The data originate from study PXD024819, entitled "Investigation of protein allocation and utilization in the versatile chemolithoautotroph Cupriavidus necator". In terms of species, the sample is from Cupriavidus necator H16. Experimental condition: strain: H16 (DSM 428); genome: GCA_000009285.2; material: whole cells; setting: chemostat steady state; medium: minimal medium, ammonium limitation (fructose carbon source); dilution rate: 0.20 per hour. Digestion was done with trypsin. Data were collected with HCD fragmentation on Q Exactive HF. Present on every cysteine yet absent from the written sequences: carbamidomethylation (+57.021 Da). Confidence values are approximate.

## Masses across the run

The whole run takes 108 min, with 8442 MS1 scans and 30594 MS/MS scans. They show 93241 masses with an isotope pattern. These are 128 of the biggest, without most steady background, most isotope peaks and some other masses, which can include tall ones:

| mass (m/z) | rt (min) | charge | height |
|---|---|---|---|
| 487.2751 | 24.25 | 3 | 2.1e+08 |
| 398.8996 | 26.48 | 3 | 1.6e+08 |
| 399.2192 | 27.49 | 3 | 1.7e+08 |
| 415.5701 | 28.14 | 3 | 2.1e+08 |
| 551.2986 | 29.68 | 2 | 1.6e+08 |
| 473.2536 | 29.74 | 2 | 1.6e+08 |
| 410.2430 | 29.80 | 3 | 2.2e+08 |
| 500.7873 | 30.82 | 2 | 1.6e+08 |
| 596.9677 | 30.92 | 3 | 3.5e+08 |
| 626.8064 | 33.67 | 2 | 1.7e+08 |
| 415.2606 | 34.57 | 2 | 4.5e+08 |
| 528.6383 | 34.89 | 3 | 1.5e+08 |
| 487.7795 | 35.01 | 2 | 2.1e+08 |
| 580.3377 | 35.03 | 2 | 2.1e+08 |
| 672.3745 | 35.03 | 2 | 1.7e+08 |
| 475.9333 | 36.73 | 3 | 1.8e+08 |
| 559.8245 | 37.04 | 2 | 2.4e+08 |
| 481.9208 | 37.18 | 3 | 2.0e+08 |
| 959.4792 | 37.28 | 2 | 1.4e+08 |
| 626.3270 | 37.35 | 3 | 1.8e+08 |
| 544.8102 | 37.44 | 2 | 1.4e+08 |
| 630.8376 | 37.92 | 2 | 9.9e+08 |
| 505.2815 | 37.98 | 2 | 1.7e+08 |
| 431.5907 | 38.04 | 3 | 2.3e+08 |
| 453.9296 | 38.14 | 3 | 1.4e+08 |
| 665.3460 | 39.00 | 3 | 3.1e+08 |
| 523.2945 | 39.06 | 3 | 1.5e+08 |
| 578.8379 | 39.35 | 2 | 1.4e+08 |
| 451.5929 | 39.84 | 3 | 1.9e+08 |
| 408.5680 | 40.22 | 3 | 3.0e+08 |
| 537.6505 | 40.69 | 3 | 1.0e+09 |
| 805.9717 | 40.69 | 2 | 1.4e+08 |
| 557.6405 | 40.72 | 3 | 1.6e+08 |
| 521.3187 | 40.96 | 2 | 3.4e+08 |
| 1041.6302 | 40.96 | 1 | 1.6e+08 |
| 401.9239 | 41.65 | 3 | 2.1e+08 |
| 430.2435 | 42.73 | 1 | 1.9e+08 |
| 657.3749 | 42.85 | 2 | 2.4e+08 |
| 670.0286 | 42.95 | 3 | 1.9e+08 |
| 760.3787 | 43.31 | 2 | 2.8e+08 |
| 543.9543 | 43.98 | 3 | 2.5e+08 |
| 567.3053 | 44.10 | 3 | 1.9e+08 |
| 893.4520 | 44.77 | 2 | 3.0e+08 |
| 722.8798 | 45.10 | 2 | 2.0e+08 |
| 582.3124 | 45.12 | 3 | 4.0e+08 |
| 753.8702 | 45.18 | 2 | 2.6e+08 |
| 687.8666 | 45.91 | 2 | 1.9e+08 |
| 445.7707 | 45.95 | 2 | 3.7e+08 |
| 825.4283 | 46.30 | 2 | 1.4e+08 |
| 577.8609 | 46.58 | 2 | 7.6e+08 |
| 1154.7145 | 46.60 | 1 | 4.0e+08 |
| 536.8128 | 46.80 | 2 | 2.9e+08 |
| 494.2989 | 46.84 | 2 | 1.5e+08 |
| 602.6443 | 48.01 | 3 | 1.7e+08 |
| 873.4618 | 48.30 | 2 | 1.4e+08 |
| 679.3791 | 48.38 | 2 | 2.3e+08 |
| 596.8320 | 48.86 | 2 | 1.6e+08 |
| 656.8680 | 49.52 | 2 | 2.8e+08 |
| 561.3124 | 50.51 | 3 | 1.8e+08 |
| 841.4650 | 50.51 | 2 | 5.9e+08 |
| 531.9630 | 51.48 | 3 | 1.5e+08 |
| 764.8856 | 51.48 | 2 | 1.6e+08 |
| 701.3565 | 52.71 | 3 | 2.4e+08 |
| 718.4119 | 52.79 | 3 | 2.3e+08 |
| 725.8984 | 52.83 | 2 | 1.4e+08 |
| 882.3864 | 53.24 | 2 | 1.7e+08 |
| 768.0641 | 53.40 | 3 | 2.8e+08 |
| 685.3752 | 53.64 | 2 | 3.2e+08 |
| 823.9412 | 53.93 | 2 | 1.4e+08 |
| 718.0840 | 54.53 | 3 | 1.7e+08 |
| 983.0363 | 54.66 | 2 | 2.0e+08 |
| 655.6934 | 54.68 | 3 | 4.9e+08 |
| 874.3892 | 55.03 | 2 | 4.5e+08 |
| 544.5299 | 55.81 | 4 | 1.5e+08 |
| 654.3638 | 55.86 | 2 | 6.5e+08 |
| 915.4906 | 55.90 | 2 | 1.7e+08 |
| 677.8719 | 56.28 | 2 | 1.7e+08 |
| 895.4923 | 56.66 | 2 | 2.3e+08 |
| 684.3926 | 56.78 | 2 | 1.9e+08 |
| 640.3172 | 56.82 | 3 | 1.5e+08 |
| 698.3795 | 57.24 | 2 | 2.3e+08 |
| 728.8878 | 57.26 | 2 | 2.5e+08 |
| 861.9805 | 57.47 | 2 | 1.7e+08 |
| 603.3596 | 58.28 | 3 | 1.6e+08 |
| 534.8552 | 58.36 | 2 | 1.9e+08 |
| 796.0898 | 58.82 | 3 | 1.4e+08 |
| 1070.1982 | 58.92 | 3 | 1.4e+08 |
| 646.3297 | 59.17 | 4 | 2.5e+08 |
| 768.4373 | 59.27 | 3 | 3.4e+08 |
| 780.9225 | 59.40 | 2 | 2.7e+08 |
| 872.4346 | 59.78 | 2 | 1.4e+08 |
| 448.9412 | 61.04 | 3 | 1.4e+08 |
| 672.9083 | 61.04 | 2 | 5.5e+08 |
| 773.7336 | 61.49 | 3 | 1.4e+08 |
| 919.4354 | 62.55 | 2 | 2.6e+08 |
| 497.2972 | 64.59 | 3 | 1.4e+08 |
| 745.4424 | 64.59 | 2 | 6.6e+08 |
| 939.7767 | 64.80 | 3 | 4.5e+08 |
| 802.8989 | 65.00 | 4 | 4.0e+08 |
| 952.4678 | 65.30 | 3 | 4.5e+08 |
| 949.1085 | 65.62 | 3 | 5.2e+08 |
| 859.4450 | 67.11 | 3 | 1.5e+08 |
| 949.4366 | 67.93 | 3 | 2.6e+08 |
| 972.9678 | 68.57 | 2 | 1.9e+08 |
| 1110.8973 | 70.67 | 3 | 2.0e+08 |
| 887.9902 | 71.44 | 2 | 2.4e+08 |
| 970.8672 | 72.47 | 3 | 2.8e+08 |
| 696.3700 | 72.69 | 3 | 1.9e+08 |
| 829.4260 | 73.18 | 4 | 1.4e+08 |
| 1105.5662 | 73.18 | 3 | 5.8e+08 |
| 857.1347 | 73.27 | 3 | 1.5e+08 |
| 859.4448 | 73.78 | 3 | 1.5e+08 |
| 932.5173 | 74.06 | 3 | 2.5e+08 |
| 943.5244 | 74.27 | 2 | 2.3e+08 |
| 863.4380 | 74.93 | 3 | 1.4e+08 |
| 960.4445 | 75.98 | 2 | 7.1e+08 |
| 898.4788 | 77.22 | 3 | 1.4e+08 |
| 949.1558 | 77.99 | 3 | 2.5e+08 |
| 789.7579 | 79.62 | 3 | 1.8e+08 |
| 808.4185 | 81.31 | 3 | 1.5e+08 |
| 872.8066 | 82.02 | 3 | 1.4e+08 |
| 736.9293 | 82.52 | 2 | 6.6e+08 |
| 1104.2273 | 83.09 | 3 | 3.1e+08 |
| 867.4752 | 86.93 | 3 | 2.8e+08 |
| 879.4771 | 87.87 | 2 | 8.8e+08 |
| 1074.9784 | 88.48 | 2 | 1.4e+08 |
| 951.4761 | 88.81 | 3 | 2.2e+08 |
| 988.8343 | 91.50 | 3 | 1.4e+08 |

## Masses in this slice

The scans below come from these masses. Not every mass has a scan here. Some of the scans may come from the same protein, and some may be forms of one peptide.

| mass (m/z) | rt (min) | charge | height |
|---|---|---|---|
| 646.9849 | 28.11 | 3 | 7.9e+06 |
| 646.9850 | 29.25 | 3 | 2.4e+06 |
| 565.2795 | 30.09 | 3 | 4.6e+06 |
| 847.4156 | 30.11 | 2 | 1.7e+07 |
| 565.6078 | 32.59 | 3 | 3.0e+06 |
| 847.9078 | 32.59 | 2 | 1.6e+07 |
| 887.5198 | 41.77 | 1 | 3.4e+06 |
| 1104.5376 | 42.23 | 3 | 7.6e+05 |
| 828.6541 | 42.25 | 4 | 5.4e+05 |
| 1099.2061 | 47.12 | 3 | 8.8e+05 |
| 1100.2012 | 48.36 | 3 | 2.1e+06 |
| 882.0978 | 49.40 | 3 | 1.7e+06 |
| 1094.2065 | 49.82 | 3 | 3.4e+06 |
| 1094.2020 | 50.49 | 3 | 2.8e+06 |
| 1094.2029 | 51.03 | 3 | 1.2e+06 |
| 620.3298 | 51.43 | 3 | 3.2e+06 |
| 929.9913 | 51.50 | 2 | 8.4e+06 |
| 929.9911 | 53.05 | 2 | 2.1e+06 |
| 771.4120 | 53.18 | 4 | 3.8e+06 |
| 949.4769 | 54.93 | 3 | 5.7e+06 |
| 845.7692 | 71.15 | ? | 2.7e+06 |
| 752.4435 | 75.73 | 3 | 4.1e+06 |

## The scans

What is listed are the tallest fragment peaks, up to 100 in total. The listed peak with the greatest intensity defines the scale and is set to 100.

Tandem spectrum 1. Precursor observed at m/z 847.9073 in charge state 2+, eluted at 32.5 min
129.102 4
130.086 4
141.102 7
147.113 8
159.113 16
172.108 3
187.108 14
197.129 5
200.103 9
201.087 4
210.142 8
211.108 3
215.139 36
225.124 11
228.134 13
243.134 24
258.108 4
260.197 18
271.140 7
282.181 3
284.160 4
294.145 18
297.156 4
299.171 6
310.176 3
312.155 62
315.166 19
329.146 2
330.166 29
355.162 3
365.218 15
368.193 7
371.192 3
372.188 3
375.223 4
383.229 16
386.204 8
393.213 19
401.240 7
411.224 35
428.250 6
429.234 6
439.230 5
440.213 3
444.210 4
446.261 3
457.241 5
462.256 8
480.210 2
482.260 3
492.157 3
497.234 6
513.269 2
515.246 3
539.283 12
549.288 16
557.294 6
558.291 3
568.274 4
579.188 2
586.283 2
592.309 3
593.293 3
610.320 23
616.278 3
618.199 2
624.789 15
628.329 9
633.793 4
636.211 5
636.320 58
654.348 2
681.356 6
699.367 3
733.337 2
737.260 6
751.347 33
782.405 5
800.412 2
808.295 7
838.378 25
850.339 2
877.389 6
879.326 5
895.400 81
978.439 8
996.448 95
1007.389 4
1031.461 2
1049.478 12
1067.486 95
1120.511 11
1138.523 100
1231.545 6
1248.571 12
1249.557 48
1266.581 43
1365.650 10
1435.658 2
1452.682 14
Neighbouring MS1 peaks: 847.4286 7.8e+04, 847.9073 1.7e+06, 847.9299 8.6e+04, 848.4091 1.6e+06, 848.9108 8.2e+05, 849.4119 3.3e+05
Assigned peaks:
147.113	y1 +K
260.197	y2 +L
375.223	y3 +D
462.256	y4 +S
549.288	y5 +S
636.320	y6 +S
751.347	y7 +N[Deamidated]
838.378	y8 +S
895.400	y9 +G
996.448	y10 +T
1067.486	y11 +A
1138.523	y12 +A
1266.581	y13 +Q
633.793	y13^2
1365.650	y14 +V
1452.682	y15 +S
243.134	b2 +EL
330.166	b3 +S
429.234	b4 +V
557.294	b5 +Q
628.329	b6 +A
699.367	b7 +A
800.412	b8 +T
129.102	y1-H2O
130.086	y1-NH3
733.337	y7-H2O
877.389	y9-H2O
978.439	y10-H2O
1049.478	y11-H2O
1120.511	y12-H2O
1248.571	y13-H2O
1249.557	y13-NH3
624.789	y13-H2O^2
1435.658	y15-NH3
225.124	b2-H2O
312.155	b3-H2O
411.224	b4-H2O
539.283	b5-H2O
610.320	b6-H2O
681.356	b7-H2O
782.405	b8-H2O
215.139	a2
401.240	a4
159.113	int SV-CO
172.108	int QA-CO
187.108	int SV
200.103	int QA
228.134	int VQ
271.140	int QAA
297.156	int SVQ-H2O
299.171	int VQA
315.166	int SVQ
372.188	int QAAT
386.204	int SVQA
428.250	int LSVQ
Assignment: ELSVQAATGSN[Deamidated]SSSDLK (prob. 99%)
From: Flagellin (fliC, Q0JYN2)

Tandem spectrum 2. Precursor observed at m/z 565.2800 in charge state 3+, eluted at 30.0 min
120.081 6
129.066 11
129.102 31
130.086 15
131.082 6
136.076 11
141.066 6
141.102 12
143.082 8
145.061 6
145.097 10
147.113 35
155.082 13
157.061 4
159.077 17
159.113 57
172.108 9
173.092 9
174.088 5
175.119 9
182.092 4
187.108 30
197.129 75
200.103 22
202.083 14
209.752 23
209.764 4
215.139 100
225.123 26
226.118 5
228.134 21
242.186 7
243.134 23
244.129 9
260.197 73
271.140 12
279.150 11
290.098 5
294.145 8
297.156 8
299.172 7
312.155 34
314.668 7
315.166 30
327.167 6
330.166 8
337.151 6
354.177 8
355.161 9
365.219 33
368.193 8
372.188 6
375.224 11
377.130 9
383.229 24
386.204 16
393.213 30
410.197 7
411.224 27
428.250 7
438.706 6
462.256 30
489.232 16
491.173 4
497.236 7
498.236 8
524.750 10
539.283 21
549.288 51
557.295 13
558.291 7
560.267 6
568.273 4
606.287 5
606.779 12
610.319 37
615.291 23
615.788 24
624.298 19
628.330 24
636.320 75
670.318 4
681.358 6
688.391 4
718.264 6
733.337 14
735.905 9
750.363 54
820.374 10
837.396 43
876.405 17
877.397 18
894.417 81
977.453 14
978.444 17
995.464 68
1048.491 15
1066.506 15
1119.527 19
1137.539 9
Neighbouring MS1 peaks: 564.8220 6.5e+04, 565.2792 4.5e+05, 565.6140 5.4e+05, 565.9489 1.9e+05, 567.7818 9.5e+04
Against scan 1, the neutral mass is about 0.98 Da lighter. Shared peaks include that scan's b5, b6, y1, y2, y3, y4, y5 and y6. Shifted by that mass: that scan's y7 to 750.363, y8 to 837.396, y9 to 894.417, y10 to 995.464, y11 to 1066.506.
Assigned peaks:
147.113	y1 +K
260.197	y2 +L
375.224	y3 +D
462.256	y4 +S
549.288	y5 +S
636.320	y6 +S
750.363	y7 +N
837.396	y8 +S
894.417	y9 +G
995.464	y10 +T
498.236	y10^2
1066.506	y11 +A
1137.539	y12 +A
243.134	b2 +EL
330.166	b3 +S
557.295	b5 +VQ
628.330	b6 +A
129.102	y1-H2O
130.086	y1-NH3
242.186	y2-H2O
733.337	y7-NH3
820.374	y8-NH3
410.197	y8-H2O^2
876.405	y9-H2O
877.397	y9-NH3
438.706	y9-H2O^2
977.453	y10-H2O
978.444	y10-NH3
489.232	y10-H2O^2
1048.491	y11-H2O
524.750	y11-H2O^2
1119.527	y12-H2O
560.267	y12-H2O^2
624.298	y13-H2O^2
225.123	b2-H2O
312.155	b3-H2O
411.224	b4-H2O
539.283	b5-H2O
610.319	b6-H2O
681.358	b7-H2O
215.139	a2
131.082	int TG-CO
141.066	int TG-H2O
143.082	int AA
145.061	int GS
145.097	int AT-CO
155.082	int AT-H2O
159.077	int TG
159.113	int SV-CO
172.108	int QA-CO
173.092	int AT
174.088	int SN-CO
187.108	int SV
200.103	int QA
202.083	int SN
226.118	int AAT-H2O
228.134	int VQ
244.129	int AAT
271.140	int QAA
290.098	int SSD
297.156	int SVQ-H2O
299.172	int VQA
315.166	int SVQ
372.188	int QAAT
377.130	int SSSD
386.204	int SVQA
428.250	int LSVQ
Assignment: ELSVQAATGSNSSSDLK (prob. 99%)
From: Flagellin (fliC, Q0JYN2)

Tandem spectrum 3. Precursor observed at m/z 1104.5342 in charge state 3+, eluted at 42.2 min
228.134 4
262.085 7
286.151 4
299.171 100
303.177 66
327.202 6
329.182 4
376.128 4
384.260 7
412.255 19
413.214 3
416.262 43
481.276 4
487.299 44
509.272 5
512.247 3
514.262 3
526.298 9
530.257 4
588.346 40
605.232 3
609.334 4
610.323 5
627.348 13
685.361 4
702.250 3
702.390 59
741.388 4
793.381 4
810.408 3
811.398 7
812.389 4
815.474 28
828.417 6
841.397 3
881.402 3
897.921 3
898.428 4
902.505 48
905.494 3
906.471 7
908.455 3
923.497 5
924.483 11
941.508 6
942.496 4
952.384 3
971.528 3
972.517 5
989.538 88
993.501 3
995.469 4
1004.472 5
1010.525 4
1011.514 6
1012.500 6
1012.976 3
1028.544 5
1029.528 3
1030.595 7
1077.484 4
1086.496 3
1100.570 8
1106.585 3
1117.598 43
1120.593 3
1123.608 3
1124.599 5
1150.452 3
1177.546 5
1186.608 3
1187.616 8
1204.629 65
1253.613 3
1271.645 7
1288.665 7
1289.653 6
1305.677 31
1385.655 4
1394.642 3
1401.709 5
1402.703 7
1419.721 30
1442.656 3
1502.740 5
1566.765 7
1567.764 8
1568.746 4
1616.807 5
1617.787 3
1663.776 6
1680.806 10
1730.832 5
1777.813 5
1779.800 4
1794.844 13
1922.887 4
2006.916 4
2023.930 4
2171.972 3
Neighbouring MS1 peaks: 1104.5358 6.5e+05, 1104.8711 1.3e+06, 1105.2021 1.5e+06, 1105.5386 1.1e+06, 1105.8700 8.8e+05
Assigned peaks:
303.177	y2 +QR
416.262	y3 +I
487.299	y4 +A
588.346	y5 +T
702.390	y6 +N
815.474	y7 +L
902.505	y8 +S
989.538	y9 +S
1117.598	y10 +Q
1204.629	y11 +S
1305.677	y12 +T
1419.721	y13 +N
1566.765	y14 +M[Oxidation]
1680.806	y15 +N
1794.844	y16 +N
897.921	y16^2
1922.887	y17 +Q
2023.930	y18 +T
299.171	b3 +AQV
412.255	b4 +I
526.298	b5 +N
627.348	b6 +T
741.388	b7 +N
828.417	b8 +S
941.508	b9 +L
1028.544	b10 +S
1288.665	b12 +LM[Oxidation]
2006.916	b18
286.151	y2-NH3
685.361	y6-NH3
971.528	y9-H2O
972.517	y9-NH3
1100.570	y10-NH3
1186.608	y11-H2O
1401.709	y13-H2O
1402.703	y13-NH3
1616.807	y15-CH4SO
1663.776	y15-NH3
1730.832	y16-CH4SO
1777.813	y16-NH3
1077.484	y19-NH3^2
1177.546	y21-NH3^2
509.272	b5-NH3
609.334	b6-H2O
610.323	b6-NH3
810.408	b8-H2O
811.398	b8-NH3
923.497	b9-H2O
924.483	b9-NH3
1010.525	b10-H2O
1011.514	b10-NH3
1123.608	b11-H2O
1124.599	b11-NH3
384.260	a4
228.134	int QV
262.085	int NM[Oxidation]
327.202	int VIN
329.182	int INT
376.128	int NNM[Oxidation]
898.428	y16^2 13C
1567.764	y14 13C
Assignment: AQVINTNSLSLM[Oxidation]TQNNM[Oxidation]NTSQSSLNTAIQR (prob. 99%)
From: Flagellin (fliC, Q0JYN2)

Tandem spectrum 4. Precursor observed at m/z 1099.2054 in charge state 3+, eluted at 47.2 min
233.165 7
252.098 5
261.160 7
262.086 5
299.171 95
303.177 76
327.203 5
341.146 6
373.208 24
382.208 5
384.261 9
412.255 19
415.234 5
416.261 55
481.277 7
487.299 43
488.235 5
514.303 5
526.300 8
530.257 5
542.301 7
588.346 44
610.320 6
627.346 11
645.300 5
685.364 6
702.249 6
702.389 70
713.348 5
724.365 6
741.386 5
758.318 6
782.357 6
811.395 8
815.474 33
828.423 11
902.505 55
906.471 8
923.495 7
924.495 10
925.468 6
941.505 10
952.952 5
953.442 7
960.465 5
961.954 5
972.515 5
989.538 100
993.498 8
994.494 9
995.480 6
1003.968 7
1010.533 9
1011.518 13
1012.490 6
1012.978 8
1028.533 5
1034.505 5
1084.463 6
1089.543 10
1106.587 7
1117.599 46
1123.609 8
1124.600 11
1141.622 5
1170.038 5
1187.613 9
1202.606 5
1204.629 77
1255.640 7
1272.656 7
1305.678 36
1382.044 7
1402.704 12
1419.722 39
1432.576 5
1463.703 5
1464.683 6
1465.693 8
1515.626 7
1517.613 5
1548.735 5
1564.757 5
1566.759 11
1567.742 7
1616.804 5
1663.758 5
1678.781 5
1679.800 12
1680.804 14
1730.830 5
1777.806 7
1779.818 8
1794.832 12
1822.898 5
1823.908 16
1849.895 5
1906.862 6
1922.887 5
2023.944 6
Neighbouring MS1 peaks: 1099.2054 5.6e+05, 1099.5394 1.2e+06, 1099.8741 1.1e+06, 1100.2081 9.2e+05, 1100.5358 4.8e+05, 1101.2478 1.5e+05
Against scan 3, the neutral mass is about 15.99 Da lighter. Shared peaks include scan 3's y11, y12, y13, y14, y15, y16, y17 and y18. Shifted by that mass: scan 3's b12 to 1272.656.
Assigned peaks:
303.177	y2 +QR
416.261	y3 +I
487.299	y4 +A
588.346	y5 +T
702.389	y6 +N
815.474	y7 +L
902.505	y8 +S
989.538	y9 +S
1117.599	y10 +Q
1204.629	y11 +S
1305.678	y12 +T
1419.722	y13 +N
1566.759	y14 +M[Oxidation]
1680.804	y15 +N
1794.832	y16 +N
1922.887	y17 +Q
961.954	y17^2
2023.944	y18 +T
299.171	b3 +AQV
412.255	b4 +I
526.300	b5 +N
627.346	b6 +T
741.386	b7 +N
828.423	b8 +S
941.505	b9 +L
1028.533	b10 +S
1141.622	b11 +L
1272.656	b12 +M
685.364	y6-NH3
972.515	y9-NH3
1402.704	y13-NH3
1616.804	y15-CH4SO
1663.758	y15-NH3
1777.806	y16-NH3
952.952	y17-H2O^2
953.442	y17-NH3^2
1003.968	y18-NH3^2
610.320	b6-NH3
724.365	b7-NH3
811.395	b8-NH3
923.495	b9-H2O
1010.533	b10-H2O
1011.518	b10-NH3
1123.609	b11-H2O
1124.600	b11-NH3
1255.640	b12-NH3
384.261	a4
262.086	int NM[Oxidation]
327.203	int VIN
Assignment: AQVINTNSLSLMTQNNM[Oxidation]NTSQSSLNTAIQR (prob. 99%)
From: Flagellin (fliC, Q0JYN2)

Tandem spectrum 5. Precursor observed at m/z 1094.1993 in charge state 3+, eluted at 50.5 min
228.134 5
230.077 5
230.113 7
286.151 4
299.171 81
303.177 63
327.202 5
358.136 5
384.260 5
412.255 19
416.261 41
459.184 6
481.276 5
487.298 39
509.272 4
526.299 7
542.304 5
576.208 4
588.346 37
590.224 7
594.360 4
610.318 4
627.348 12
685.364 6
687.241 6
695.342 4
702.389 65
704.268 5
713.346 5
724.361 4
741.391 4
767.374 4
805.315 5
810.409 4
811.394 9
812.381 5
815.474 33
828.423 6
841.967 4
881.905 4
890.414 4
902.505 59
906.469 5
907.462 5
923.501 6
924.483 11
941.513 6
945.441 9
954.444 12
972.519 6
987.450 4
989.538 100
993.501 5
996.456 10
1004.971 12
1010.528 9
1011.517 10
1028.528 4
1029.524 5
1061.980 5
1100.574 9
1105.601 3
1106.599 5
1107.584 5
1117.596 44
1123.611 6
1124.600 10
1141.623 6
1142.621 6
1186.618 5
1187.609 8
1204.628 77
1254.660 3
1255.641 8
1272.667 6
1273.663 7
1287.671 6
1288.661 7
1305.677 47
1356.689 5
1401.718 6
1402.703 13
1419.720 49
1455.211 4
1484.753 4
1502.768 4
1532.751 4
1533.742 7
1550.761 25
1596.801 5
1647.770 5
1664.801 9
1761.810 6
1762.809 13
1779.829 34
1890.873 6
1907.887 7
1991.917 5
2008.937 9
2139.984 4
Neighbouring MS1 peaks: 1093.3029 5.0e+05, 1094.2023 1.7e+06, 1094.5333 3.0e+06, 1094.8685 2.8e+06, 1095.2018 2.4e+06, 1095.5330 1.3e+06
Compared with scan 4, the neutral mass is about 15.02 Da lighter. Shared peaks include that scan's y6, y7, y8, y9, y10, y11, y12 and y13. Moved by the same mass, divided by the ion's charge: that scan's y16 to 1779.829, y17 to 1907.887, y17^2 to 954.444, y18 to 2008.937.
Assigned peaks:
303.177	y2 +QR
416.261	y3 +I
487.298	y4 +A
588.346	y5 +T
702.389	y6 +N
815.474	y7 +L
902.505	y8 +S
989.538	y9 +S
1117.596	y10 +Q
1204.628	y11 +S
1305.677	y12 +T
1419.720	y13 +N
1550.761	y14 +M
1664.801	y15 +N
1779.829	y16 +N[Deamidated]
890.414	y16^2
1907.887	y17 +Q
954.444	y17^2
2008.937	y18 +T
1004.971	y18^2
2139.984	y19 +M
299.171	b3 +AQV
412.255	b4 +I
526.299	b5 +N
627.348	b6 +T
741.391	b7 +N
828.423	b8 +S
941.513	b9 +L
1028.528	b10 +S
1141.623	b11 +L
1272.667	b12 +M
286.151	y2-NH3
685.364	y6-NH3
972.519	y9-NH3
1100.574	y10-NH3
1186.618	y11-H2O
1187.609	y11-NH3
1287.671	y12-H2O
1401.718	y13-H2O
1402.703	y13-NH3
1532.751	y14-H2O
1533.742	y14-NH3
767.374	y14-NH3^2
1647.770	y15-NH3
1761.810	y16-H2O
1762.809	y16-NH3
881.905	y16-NH3^2
1890.873	y17-NH3
945.441	y17-H2O^2
1991.917	y18-NH3
996.456	y18-NH3^2
1061.980	y19-NH3^2
509.272	b5-NH3
610.318	b6-NH3
724.361	b7-NH3
810.409	b8-H2O
811.394	b8-NH3
923.501	b9-H2O
924.483	b9-NH3
1010.528	b10-H2O
1011.517	b10-NH3
1123.611	b11-H2O
1124.600	b11-NH3
1254.660	b12-H2O
1255.641	b12-NH3
1356.689	b13-NH3
1484.753	b14-NH3
384.260	a4
228.134	int QV
230.077	int N[Deamidated]N
230.113	int TQ
327.202	int VIN
358.136	int QN[Deamidated]N
459.184	int TQN[Deamidated]N
1029.524	b10 13C
1142.621	b11 13C
1273.663	b12 13C
Assignment: AQVINTNSLSLMTQN[Deamidated]NMNTSQSSLNTAIQR (prob. 85%); or AQVINTNSLSLMTQNN[Deamidated]MNTSQSSLNTAIQR (prob. 5%)
From: Flagellin (fliC, Q0JYN2)

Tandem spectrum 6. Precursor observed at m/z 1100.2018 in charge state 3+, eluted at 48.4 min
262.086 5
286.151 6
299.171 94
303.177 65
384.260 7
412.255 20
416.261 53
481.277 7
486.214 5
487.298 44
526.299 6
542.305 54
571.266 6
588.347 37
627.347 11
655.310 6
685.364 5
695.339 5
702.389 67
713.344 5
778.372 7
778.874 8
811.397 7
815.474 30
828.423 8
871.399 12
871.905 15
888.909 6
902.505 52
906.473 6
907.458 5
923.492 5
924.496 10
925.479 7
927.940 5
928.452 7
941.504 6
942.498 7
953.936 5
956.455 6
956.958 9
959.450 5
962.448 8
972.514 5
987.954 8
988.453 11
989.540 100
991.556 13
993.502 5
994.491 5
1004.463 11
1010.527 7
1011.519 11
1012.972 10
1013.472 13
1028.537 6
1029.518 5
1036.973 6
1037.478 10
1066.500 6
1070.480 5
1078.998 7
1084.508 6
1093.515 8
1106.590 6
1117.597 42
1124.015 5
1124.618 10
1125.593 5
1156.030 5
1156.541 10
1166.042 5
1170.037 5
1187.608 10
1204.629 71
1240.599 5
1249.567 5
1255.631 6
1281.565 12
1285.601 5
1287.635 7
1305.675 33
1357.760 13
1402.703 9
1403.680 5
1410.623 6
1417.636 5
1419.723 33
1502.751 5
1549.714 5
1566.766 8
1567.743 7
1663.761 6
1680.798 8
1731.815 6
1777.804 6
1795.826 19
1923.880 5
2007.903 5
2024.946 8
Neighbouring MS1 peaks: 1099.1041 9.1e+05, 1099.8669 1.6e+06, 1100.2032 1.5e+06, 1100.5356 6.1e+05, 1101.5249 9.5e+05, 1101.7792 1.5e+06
Assigned peaks:
303.177	y2 +QR
416.261	y3 +I
487.298	y4 +A
588.347	y5 +T
702.389	y6 +N
815.474	y7 +L
902.505	y8 +S
989.540	y9 +S
1117.597	y10 +Q
1204.629	y11 +S
1305.675	y12 +T
1419.723	y13 +N
1566.766	y14 +M[Oxidation]
1680.798	y15 +N
1795.826	y16 +N[Deamidated]
1923.880	y17 +Q
962.448	y17^2
2024.946	y18 +T
1012.972	y18^2
299.171	b3 +AQV
412.255	b4 +I
526.299	b5 +N
627.347	b6 +T
828.423	b8 +NS
941.504	b9 +L
1028.537	b10 +S
286.151	y2-NH3
685.364	y6-NH3
972.514	y9-NH3
1187.608	y11-NH3
1402.703	y13-NH3
1502.751	y14-CH4SO
1663.761	y15-NH3
1777.804	y16-H2O
953.936	y17-NH3^2
2007.903	y18-NH3
1004.463	y18-NH3^2
1170.037	y21-NH3^2
811.397	b8-NH3
923.492	b9-H2O
1010.527	b10-H2O
1011.519	b10-NH3
1255.631	b12-NH3
384.260	a4
262.086	int NM[Oxidation]
924.496	b9-H2O 13C
1013.472	y18^2 13C
Assignment: AQVINTNSLSLMTQN[Deamidated]NM[Oxidation]NTSQSSLNTAIQR isolated at M+2 (prob. 70%); or AQVINTNSLSLMTQNN[Deamidated]M[Oxidation]NTSQSSLNTAIQR isolated at M+2 (prob. 15%)
From: Flagellin (fliC, Q0JYN2)

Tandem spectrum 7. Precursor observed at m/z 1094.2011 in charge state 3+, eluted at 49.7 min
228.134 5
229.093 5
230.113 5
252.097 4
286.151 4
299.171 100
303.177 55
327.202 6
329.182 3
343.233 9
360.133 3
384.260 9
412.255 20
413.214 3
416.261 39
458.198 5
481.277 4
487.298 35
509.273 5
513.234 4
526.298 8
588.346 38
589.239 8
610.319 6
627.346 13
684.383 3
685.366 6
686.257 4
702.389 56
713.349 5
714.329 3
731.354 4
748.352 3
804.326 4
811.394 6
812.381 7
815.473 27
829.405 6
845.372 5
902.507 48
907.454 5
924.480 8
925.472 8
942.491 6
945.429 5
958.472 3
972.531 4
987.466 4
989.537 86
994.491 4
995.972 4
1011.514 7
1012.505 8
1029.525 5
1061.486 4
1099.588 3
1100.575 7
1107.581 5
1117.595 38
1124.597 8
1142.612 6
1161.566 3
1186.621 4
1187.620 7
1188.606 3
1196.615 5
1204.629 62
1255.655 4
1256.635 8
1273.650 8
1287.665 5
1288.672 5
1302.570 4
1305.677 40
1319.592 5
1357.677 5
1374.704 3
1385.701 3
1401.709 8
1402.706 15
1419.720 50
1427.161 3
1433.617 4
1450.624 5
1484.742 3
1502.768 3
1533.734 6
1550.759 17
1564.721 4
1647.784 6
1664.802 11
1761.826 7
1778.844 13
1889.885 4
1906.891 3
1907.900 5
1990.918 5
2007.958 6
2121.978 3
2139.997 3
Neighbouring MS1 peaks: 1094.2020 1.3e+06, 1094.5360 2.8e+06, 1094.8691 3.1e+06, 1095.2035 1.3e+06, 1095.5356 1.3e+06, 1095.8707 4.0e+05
Same precursor as scan 5. A modification may sit on another residue here, which would move the fragments between the two sites. Shared peaks include that scan's y8, y9, y10, y11, y12, y13, y14 and y15.
Assigned peaks:
303.177	y2 +QR
416.261	y3 +I
487.298	y4 +A
588.346	y5 +T
702.389	y6 +N
815.473	y7 +L
902.507	y8 +S
989.537	y9 +S
1117.595	y10 +Q
1204.629	y11 +S
1305.677	y12 +T
1419.720	y13 +N
1550.759	y14 +M
1664.802	y15 +N
1778.844	y16 +N
1906.891	y17 +Q
2007.958	y18 +T
299.171	b3 +AQV
412.255	b4 +I
526.298	b5 +N
627.346	b6 +T
829.405	b8 +N[Deamidated]S
942.491	b9 +L
1029.525	b10 +S
1142.612	b11 +L
1273.650	b12 +M
1374.704	b13 +T
286.151	y2-NH3
684.383	y6-H2O
685.366	y6-NH3
1099.588	y10-H2O
1100.575	y10-NH3
1186.621	y11-H2O
1287.665	y12-H2O
1401.709	y13-H2O
1533.734	y14-NH3
1647.784	y15-NH3
1761.826	y16-NH3
1889.885	y17-NH3
1990.918	y18-NH3
995.972	y18-NH3^2
2121.978	y19-NH3
1061.486	y19-NH3^2
509.273	b5-NH3
610.319	b6-NH3
811.394	b8-H2O
812.381	b8-NH3
924.480	b9-H2O
1011.514	b10-H2O
1124.597	b11-H2O
1357.677	b13-NH3
1484.742	b14-H2O
384.260	a4
228.134	int QV
229.093	int NN
230.113	int TQ
327.202	int VIN
329.182	int INT
360.133	int NNM
458.198	int TQNN
1288.672	y12-H2O 13C
1907.900	y17 13C
Assignment: AQVINTN[Deamidated]SLSLMTQNNMNTSQSSLNTAIQR (prob. 95%)
From: Flagellin (fliC, Q0JYN2)

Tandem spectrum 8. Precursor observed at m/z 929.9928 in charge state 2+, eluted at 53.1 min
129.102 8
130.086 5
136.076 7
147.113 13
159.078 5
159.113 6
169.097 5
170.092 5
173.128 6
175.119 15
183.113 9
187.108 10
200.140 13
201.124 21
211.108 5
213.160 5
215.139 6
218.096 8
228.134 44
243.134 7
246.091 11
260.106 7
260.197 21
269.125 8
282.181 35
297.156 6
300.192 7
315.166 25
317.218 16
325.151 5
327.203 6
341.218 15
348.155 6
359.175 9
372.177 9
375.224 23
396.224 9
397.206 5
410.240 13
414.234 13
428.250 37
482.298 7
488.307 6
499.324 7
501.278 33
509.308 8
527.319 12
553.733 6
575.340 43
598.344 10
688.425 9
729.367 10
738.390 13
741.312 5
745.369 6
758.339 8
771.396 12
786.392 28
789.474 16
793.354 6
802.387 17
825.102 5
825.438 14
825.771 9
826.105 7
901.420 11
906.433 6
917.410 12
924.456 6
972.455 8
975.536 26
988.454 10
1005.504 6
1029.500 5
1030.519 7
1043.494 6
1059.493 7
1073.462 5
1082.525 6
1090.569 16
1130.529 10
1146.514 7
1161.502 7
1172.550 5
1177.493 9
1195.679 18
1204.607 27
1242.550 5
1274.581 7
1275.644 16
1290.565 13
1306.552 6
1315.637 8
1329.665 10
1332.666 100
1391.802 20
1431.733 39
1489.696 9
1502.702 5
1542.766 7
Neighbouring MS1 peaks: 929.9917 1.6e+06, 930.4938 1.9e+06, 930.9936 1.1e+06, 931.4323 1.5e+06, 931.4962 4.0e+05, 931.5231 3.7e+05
Assigned peaks:
147.113	y1 +K
260.197	y2 +L
375.224	y3 +D
488.307	y4 +I
575.340	y5 +S
688.425	y6 +I
789.474	y7 +T
975.536	y9 +GE
1090.569	y10 +D
1204.607	y11 +N
1275.644	y12 +A
1332.666	y13 +G
1431.733	y14 +V
201.124	b2 +LS
300.192	b3 +V
428.250	b4 +Q
527.319	b5 +V
129.102	y1-H2O
130.086	y1-NH3
1315.637	y13-NH3
1542.766	y15-NH3
771.396	y15-H2O^2
183.113	b2-H2O
282.181	b3-H2O
410.240	b4-H2O
509.308	b5-H2O
173.128	a2
499.324	a5
159.113	int SV-CO
169.097	int SV-H2O
187.108	int SV
200.140	int VQ-CO
215.139	int TI
228.134	int VQ
297.156	int SVQ-H2O
315.166	int SVQ
327.203	int VQV
414.234	int SVQV
Assignment: LSVQVGANDGETISIDLK (prob. 99%)
From: Flagellin (fliC, Q0JYN2)

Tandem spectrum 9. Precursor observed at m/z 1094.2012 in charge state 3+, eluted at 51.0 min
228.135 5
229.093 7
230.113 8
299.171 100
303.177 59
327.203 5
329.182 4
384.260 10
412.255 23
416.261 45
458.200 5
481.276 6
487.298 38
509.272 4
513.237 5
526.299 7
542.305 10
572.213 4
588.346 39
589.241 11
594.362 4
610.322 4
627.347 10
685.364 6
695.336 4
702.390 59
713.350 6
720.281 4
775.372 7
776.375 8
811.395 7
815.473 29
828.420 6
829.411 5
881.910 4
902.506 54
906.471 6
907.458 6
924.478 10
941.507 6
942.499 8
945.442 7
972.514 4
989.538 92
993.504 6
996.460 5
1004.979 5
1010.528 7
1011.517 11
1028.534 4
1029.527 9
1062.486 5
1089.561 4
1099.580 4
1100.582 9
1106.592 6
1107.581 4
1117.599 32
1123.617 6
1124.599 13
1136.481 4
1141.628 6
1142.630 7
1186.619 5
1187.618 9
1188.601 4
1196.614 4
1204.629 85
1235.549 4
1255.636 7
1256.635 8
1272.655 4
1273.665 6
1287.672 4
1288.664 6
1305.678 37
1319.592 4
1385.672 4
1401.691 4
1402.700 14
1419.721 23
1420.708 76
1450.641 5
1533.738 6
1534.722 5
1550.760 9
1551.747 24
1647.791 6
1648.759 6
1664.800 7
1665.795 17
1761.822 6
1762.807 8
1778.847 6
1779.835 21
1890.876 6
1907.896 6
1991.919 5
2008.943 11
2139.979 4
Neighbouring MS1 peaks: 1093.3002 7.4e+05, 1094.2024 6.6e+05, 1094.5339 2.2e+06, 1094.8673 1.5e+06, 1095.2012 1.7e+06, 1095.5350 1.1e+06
Same precursor as scan 7. A modification may sit on another residue here, which would move the fragments between the two sites. Shared peaks include scan 7's y5, y6, y7, y8, y9, y10, y11 and y12.
Assigned peaks:
303.177	y2 +QR
416.261	y3 +I
487.298	y4 +A
588.346	y5 +T
702.390	y6 +N
815.473	y7 +L
902.506	y8 +S
989.538	y9 +S
1117.599	y10 +Q
1204.629	y11 +S
1305.678	y12 +T
1420.708	y13 +N[Deamidated]
1551.747	y14 +M
776.375	y14^2
1665.795	y15 +N
1779.835	y16 +N
1907.896	y17 +Q
2008.943	y18 +T
1004.979	y18^2
2139.979	y19 +M
299.171	b3 +AQV
412.255	b4 +I
526.299	b5 +N
627.347	b6 +T
828.420	b8 +NS
941.507	b9 +L
1028.534	b10 +S
1141.628	b11 +L
1272.655	b12 +M
685.364	y6-NH3
972.514	y9-NH3
1099.580	y10-H2O
1100.582	y10-NH3
1186.619	y11-H2O
1287.672	y12-H2O
1288.664	y12-NH3
1402.700	y13-H2O
1533.738	y14-H2O
1534.722	y14-NH3
1647.791	y15-H2O
1648.759	y15-NH3
1761.822	y16-H2O
1762.807	y16-NH3
881.910	y16-NH3^2
1890.876	y17-NH3
945.442	y17-H2O^2
1991.919	y18-NH3
996.460	y18-NH3^2
509.272	b5-NH3
610.322	b6-NH3
811.395	b8-NH3
924.478	b9-NH3
1010.528	b10-H2O
1011.517	b10-NH3
1123.617	b11-H2O
1124.599	b11-NH3
1255.636	b12-NH3
384.260	a4
228.135	int QV
229.093	int NN
230.113	int TQ
327.203	int VIN
329.182	int INT
458.200	int TQNN
1142.630	b11 13C
1256.635	b12-NH3 13C
1273.665	b12 13C
Assignment: AQVINTNSLSLMTQNNMN[Deamidated]TSQSSLNTAIQR (prob. 75%); or AQVINTNSLSLMTQNN[Deamidated]MNTSQSSLNTAIQR (prob. 15%)
From: Flagellin (fliC, Q0JYN2)

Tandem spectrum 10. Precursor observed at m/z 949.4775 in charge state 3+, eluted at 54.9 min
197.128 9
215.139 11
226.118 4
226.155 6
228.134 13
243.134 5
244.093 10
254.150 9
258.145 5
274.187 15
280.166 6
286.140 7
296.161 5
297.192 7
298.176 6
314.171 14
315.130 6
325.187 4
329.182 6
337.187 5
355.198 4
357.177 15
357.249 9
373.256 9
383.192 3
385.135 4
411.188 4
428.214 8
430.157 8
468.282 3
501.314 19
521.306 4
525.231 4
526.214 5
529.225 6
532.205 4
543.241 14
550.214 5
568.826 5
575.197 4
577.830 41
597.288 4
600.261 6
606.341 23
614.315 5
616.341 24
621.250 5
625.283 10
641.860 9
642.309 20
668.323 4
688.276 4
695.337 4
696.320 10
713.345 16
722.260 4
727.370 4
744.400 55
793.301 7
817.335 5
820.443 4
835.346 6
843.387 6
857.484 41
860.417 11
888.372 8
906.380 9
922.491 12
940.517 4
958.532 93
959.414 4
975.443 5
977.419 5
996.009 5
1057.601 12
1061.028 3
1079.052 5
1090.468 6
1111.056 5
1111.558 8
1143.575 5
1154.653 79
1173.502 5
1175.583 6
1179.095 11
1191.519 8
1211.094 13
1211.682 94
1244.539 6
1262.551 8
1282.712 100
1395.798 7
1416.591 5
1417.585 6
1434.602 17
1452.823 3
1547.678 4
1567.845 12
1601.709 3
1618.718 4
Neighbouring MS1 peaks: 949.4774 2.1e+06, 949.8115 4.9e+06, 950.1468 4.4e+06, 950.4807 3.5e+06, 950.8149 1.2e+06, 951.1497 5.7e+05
Assigned peaks:
274.187	y2 +VR
228.134	b2 +LN
357.177	b3 +E
428.214	b4 +A
543.241	b5 +D
642.309	b6 +V
713.345	b7 +A
860.417	b8 +F
975.443	b9 +D
1090.468	b10 +D
1191.519	b11 +T
1262.551	b12 +A
1282.712	y12-H2O
641.860	y12-H2O^2
1395.798	y13-H2O
1452.823	y14-H2O
1567.845	y15-NH3
411.188	b4-NH3
525.231	b5-H2O
526.214	b5-NH3
625.283	b6-NH3
695.337	b7-H2O
696.320	b7-NH3
843.387	b8-NH3
1173.502	b11-H2O
1244.539	b12-H2O
1416.591	b14-NH3
329.182	a3
614.315	a6
258.145	int GIS
286.140	int ADV
315.130	int NEA
430.157	int NEAD
1417.585	b14-NH3 13C
Assignment: LNEADVAFDDTANGISAAVTLQDQLVR (prob. 90%)
From: a variant or close relative of Flagellin (fliC, Q0JYN2)

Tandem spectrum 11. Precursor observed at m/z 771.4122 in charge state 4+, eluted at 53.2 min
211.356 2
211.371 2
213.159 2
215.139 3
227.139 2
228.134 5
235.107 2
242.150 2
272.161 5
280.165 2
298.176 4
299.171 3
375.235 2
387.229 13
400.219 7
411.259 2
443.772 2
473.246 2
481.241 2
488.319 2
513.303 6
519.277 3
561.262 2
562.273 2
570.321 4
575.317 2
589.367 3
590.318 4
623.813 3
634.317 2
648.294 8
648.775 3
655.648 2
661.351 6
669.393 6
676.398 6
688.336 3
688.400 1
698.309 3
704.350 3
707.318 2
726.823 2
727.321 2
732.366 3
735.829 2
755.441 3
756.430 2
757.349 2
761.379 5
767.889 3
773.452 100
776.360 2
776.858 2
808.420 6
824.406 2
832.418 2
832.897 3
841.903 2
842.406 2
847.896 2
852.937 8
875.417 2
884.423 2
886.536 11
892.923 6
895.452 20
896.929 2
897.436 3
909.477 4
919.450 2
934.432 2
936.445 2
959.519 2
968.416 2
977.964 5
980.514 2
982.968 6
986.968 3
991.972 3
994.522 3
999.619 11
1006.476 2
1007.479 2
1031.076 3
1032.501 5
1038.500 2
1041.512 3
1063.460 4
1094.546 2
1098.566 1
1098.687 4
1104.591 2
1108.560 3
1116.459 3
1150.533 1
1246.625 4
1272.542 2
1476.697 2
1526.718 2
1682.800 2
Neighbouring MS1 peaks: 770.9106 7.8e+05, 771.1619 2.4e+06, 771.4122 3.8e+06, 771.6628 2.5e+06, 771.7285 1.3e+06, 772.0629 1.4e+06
Assigned peaks:
519.277	y5
590.318	y6 +A
661.351	y7 +A
808.420	y8 +F
895.452	y9 +S
994.522	y10 +V
1108.560	y11 +N
1682.800	y18-NH3
841.903	y18-NH3^2
842.406	y18-NH3^2 13C
Assignment: NSLDVGPKITTIAAAAGTGSFNVSFAAGDVTK isolated at M+2 (prob. 55%)
From: a variant or close relative of Flagellin (fliC, Q0JYN2), if the peptide is right

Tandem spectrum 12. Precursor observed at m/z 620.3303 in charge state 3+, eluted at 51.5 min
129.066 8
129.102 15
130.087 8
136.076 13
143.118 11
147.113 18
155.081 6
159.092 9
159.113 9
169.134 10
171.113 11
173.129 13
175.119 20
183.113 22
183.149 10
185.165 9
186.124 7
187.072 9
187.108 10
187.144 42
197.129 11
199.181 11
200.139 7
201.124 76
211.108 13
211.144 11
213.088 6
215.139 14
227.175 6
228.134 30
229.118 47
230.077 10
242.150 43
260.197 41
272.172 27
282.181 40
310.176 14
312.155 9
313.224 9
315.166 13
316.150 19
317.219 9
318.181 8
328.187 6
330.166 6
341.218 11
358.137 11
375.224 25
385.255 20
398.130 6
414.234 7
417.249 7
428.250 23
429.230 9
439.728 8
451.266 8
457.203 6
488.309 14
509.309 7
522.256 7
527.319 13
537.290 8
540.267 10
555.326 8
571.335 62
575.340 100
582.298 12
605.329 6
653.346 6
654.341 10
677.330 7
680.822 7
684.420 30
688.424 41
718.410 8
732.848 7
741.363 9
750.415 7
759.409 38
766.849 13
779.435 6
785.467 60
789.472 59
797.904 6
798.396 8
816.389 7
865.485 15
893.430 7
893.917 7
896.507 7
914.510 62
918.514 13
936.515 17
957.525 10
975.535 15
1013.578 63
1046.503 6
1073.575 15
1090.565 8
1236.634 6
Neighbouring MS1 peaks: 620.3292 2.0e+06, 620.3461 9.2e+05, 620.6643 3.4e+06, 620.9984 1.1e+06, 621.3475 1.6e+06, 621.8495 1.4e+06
The same neutral mass as scan 8, at another charge, but 2 min earlier. Recurring here: scan 8's y2, y3, y4, y5, y6, y7, y9 and y10.
Assigned peaks:
147.113	y1 +K
260.197	y2 +L
375.224	y3 +D
488.309	y4 +I
575.340	y5 +S
688.424	y6 +I
789.472	y7 +T
918.514	y8 +E
975.535	y9 +G
1090.565	y10 +D
201.124	b2 +LS
428.250	b4 +VQ
527.319	b5 +V
129.102	y1-H2O
130.087	y1-NH3
957.525	y9-H2O
183.113	b2-H2O
282.181	b3-H2O
509.309	b5-H2O
173.129	a2
228.134	int VGA
315.166	int SVQ
316.150	int SID
358.137	int GAND
414.234	int SVQV
Assignment: LSVQVGANDGETISIDLK (prob. 99%)
From: Flagellin (fliC, Q0JYN2)

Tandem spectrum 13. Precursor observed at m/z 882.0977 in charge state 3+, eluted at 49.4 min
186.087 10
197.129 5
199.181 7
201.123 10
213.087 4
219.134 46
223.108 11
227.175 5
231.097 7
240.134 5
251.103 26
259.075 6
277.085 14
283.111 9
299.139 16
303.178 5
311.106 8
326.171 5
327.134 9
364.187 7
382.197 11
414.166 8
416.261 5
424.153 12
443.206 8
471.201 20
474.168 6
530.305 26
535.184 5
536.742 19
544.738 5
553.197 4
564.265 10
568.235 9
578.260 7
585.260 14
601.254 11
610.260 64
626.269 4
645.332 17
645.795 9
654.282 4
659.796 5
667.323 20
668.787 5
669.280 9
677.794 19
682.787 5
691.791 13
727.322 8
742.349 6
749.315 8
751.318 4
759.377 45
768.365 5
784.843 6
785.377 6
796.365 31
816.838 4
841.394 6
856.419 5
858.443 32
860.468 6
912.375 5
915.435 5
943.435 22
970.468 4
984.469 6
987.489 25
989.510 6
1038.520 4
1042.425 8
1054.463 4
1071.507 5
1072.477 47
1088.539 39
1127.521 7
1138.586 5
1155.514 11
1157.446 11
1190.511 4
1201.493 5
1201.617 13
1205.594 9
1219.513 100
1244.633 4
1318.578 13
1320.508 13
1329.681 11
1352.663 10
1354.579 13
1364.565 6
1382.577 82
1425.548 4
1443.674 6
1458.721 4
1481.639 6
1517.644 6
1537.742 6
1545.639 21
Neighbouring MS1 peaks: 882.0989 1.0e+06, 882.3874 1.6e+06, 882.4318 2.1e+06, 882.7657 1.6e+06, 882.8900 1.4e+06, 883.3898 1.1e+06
Assigned peaks:
303.178	y2 +QR
416.261	y3 +L
530.305	y4 +N
645.332	y5 +N[Deamidated]
759.377	y6 +N
858.443	y7 +V
987.489	y8 +E
1088.539	y9 +T
1201.617	y10 +L
1329.681	y12 +GA
1458.721	y13 +E
186.087	b2 +NA
585.260	b6
785.377	b8 +SL
856.419	b9 +A
984.469	b10 +Q
1443.674	b15
742.349	y6-NH3
970.468	y8-NH3
1071.507	y9-NH3
568.235	b6-NH3
654.282	b7-H2O
Assignment: NANDGISLAQTTEGALTEVNN[Deamidated]NLQR (prob. 95%)
From: Flagellin (fliC, Q0JYN2)

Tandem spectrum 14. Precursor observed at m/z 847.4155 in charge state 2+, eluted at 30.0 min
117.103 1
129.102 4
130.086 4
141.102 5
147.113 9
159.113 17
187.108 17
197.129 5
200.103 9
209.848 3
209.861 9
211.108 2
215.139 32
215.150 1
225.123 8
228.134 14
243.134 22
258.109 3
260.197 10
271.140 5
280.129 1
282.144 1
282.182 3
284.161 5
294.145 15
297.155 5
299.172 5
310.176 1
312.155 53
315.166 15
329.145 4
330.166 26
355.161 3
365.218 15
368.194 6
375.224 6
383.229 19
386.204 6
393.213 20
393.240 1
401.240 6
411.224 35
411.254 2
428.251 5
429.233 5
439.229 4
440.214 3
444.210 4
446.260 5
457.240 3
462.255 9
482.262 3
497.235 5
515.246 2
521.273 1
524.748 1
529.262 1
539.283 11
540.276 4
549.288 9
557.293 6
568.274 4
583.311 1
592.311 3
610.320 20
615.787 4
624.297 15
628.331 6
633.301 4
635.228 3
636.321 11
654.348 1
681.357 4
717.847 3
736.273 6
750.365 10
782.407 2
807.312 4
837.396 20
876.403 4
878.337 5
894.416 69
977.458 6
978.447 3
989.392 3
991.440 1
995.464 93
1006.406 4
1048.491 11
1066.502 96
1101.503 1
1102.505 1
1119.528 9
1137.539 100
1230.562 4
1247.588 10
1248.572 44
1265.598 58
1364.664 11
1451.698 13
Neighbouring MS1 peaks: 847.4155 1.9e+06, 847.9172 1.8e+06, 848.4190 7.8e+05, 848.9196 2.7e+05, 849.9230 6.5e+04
The same neutral mass as scan 2, in a different charge state and at about the same time. Recurring here: that scan's y5, y6, y7, y8, y9, y10, y11 and y12.
Assigned peaks:
147.113	y1 +K
260.197	y2 +L
375.224	y3 +D
462.255	y4 +S
549.288	y5 +S
636.321	y6 +S
750.365	y7 +N
837.396	y8 +S
894.416	y9 +G
995.464	y10 +T
1066.502	y11 +A
1137.539	y12 +A
1265.598	y13 +Q
633.301	y13^2
1364.664	y14 +V
1451.698	y15 +S
243.134	b2 +EL
330.166	b3 +S
429.233	b4 +V
557.293	b5 +Q
628.331	b6 +A
129.102	y1-H2O
130.086	y1-NH3
876.403	y9-H2O
977.458	y10-H2O
1048.491	y11-H2O
524.748	y11-H2O^2
1119.528	y12-H2O
1247.588	y13-H2O
1248.572	y13-NH3
624.297	y13-H2O^2
225.123	b2-H2O
312.155	b3-H2O
411.224	b4-H2O
539.283	b5-H2O
610.320	b6-H2O
681.357	b7-H2O
782.407	b8-H2O
215.139	a2
401.240	a4
159.113	int SV-CO
187.108	int SV
200.103	int QA
228.134	int VQ
271.140	int QAA
297.155	int SVQ-H2O
299.172	int VQA
315.166	int SVQ
386.204	int SVQA
428.251	int LSVQ
Assignment: ELSVQAATGSNSSSDLK (prob. 99%)
From: Flagellin (fliC, Q0JYN2)

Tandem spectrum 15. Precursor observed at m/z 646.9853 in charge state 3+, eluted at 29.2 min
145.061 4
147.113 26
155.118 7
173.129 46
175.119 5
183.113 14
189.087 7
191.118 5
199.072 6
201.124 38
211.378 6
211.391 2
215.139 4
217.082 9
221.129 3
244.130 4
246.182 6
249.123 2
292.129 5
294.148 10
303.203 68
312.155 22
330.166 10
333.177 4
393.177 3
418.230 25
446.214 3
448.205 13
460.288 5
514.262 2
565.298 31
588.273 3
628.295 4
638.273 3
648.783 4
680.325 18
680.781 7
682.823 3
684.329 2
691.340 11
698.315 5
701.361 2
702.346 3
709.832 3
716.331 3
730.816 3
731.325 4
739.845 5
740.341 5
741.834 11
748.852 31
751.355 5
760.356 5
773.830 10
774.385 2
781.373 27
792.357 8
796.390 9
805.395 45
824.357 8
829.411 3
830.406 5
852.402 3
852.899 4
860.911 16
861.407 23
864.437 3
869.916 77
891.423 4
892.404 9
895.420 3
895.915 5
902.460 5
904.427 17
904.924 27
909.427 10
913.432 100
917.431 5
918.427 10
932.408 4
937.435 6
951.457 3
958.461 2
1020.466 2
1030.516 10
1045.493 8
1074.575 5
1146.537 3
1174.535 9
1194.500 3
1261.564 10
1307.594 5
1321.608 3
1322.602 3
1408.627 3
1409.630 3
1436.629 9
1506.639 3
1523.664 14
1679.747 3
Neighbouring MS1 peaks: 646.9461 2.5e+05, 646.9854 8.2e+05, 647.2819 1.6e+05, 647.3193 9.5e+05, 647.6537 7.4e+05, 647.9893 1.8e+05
Assigned peaks:
147.113	y1 +K
246.182	y2 +V
303.203	y3 +G
418.230	y4 +N[Deamidated]
565.298	y5 +F
680.325	y6 +D
781.373	y7 +T
909.427	y8 +Q
691.340	y12^2
748.852	y13^2 +D
805.395	y14^2 +I
869.916	y15^2 +E
913.432	y16^2 +S
201.124	b2 +LS
330.166	b3 +E
902.460	b8
1030.516	b9 +Q
891.423	y8-H2O
892.404	y8-NH3
446.214	y8-H2O^2
1020.466	y9-NH3
682.823	y12-NH3^2
739.845	y13-H2O^2
740.341	y13-NH3^2
796.390	y14-H2O^2
860.911	y15-H2O^2
861.407	y15-NH3^2
904.427	y16-H2O^2
904.924	y16-NH3^2
183.113	b2-H2O
312.155	b3-H2O
173.129	a2
189.087	int TS
199.072	int SE-H2O
217.082	int SE
514.262	int EIDR
Assignment: LSEIDRTSQQTDFN[Deamidated]GVK (prob. 99%)
From: Flagellin (fliC, Q0JYN2)

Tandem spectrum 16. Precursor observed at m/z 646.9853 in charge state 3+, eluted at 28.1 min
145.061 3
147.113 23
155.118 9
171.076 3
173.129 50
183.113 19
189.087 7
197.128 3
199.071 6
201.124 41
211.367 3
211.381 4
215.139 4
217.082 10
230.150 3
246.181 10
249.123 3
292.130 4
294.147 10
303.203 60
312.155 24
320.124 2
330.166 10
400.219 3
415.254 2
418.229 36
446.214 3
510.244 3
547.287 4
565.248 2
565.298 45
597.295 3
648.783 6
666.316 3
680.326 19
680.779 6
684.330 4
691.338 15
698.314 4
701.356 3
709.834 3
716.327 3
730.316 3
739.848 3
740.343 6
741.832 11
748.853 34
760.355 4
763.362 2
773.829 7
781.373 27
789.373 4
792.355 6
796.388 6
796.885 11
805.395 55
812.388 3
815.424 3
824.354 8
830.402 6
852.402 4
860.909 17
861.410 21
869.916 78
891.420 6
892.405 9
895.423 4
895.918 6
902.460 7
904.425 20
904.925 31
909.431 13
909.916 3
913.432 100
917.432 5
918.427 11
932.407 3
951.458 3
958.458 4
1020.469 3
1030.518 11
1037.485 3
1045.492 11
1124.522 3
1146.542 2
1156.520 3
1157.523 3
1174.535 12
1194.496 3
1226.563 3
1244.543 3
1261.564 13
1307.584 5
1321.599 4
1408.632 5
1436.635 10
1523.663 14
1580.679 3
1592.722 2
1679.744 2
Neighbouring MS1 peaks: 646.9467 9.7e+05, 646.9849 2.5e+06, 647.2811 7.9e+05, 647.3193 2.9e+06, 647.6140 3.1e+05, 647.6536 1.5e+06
The same precursor as scan 15. Shared peaks include scan 15's y6, y7, y8, y12^2, y13^2, y14^2, y15^2 and y16^2.
Assigned peaks:
147.113	y1 +K
246.181	y2 +V
303.203	y3 +G
418.229	y4 +N[Deamidated]
565.298	y5 +F
680.326	y6 +D
781.373	y7 +T
909.431	y8 +Q
1037.485	y9 +Q
1124.522	y10 +S
691.338	y12^2 +RT
748.853	y13^2 +D
805.395	y14^2 +I
869.916	y15^2 +E
913.432	y16^2 +S
201.124	b2 +LS
330.166	b3 +E
815.424	b7
902.460	b8 +S
1030.518	b9 +Q
400.219	y4-H2O
763.362	y7-H2O
891.420	y8-H2O
892.405	y8-NH3
446.214	y8-H2O^2
1020.469	y9-NH3
510.244	y9-H2O^2
739.848	y13-H2O^2
740.343	y13-NH3^2
796.388	y14-H2O^2
796.885	y14-NH3^2
860.909	y15-H2O^2
861.410	y15-NH3^2
904.425	y16-H2O^2
904.925	y16-NH3^2
183.113	b2-H2O
312.155	b3-H2O
173.129	a2
171.076	int TS-H2O
189.087	int TS
199.071	int SE-H2O
217.082	int SE
320.124	int FN[Deamidated]G
Assignment: LSEIDRTSQQTDFN[Deamidated]GVK (prob. 99%)
From: Flagellin (fliC, Q0JYN2)

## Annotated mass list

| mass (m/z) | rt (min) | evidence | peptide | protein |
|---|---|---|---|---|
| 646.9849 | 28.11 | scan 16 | LSEIDRTSQQTDFN[Deamidated]GVK | fliC |
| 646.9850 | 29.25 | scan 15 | LSEIDRTSQQTDFN[Deamidated]GVK | fliC |
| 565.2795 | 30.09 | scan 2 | ELSVQAATGSNSSSDLK | fliC |
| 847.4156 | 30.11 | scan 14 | ELSVQAATGSNSSSDLK | fliC |
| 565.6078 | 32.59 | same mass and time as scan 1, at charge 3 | ELSVQAATGSN[Deamidated]SSSDLK | fliC |
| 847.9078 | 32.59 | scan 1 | ELSVQAATGSN[Deamidated]SSSDLK | fliC |
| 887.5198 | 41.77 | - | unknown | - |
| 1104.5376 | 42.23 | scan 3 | AQVINTNSLSLM[Oxidation]TQNNM[Oxidation]NTSQSSLNTAIQR | fliC |
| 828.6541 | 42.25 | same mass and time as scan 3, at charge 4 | AQVINTNSLSLM[Oxidation]TQNNM[Oxidation]NTSQSSLNTAIQR | fliC |
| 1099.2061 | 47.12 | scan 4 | AQVINTNSLSLMTQNNM[Oxidation]NTSQSSLNTAIQR | fliC |
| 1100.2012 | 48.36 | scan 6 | AQVINTNSLSLMTQN[Deamidated]NM[Oxidation]NTSQSSLNTAIQR isolated at M+2 (uncertain) | fliC |
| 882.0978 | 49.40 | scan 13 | NANDGISLAQTTEGALTEVNN[Deamidated]NLQR | fliC |
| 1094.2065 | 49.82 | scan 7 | AQVINTN[Deamidated]SLSLMTQNNMNTSQSSLNTAIQR | fliC |
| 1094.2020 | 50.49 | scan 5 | AQVINTNSLSLMTQN[Deamidated]NMNTSQSSLNTAIQR | fliC |
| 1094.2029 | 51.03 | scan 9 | AQVINTNSLSLMTQNNMN[Deamidated]TSQSSLNTAIQR (site uncertain) | fliC |
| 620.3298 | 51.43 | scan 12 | LSVQVGANDGETISIDLK | fliC |
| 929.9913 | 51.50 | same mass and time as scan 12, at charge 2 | LSVQVGANDGETISIDLK | fliC |
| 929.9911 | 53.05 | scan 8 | LSVQVGANDGETISIDLK | fliC |
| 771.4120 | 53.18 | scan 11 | NSLDVGPKITTIAAAAGTGSFNVSFAAGDVTK isolated at M+2 (uncertain) | a variant or close relative of fliC, if the peptide is right |
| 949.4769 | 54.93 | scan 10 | LNEADVAFDDTANGISAAVTLQDQLVR | a variant or close relative of fliC |
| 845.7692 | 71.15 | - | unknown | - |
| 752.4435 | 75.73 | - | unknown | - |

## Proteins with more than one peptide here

- Scans 1, 2, 3, 4, 5, 6, 7, 8, 9, 10, 12, 13, 14, 15 and 16: 6 peptides of Flagellin (fliC, Q0JYN2) or of its close relatives. Scan 11 may belong here too.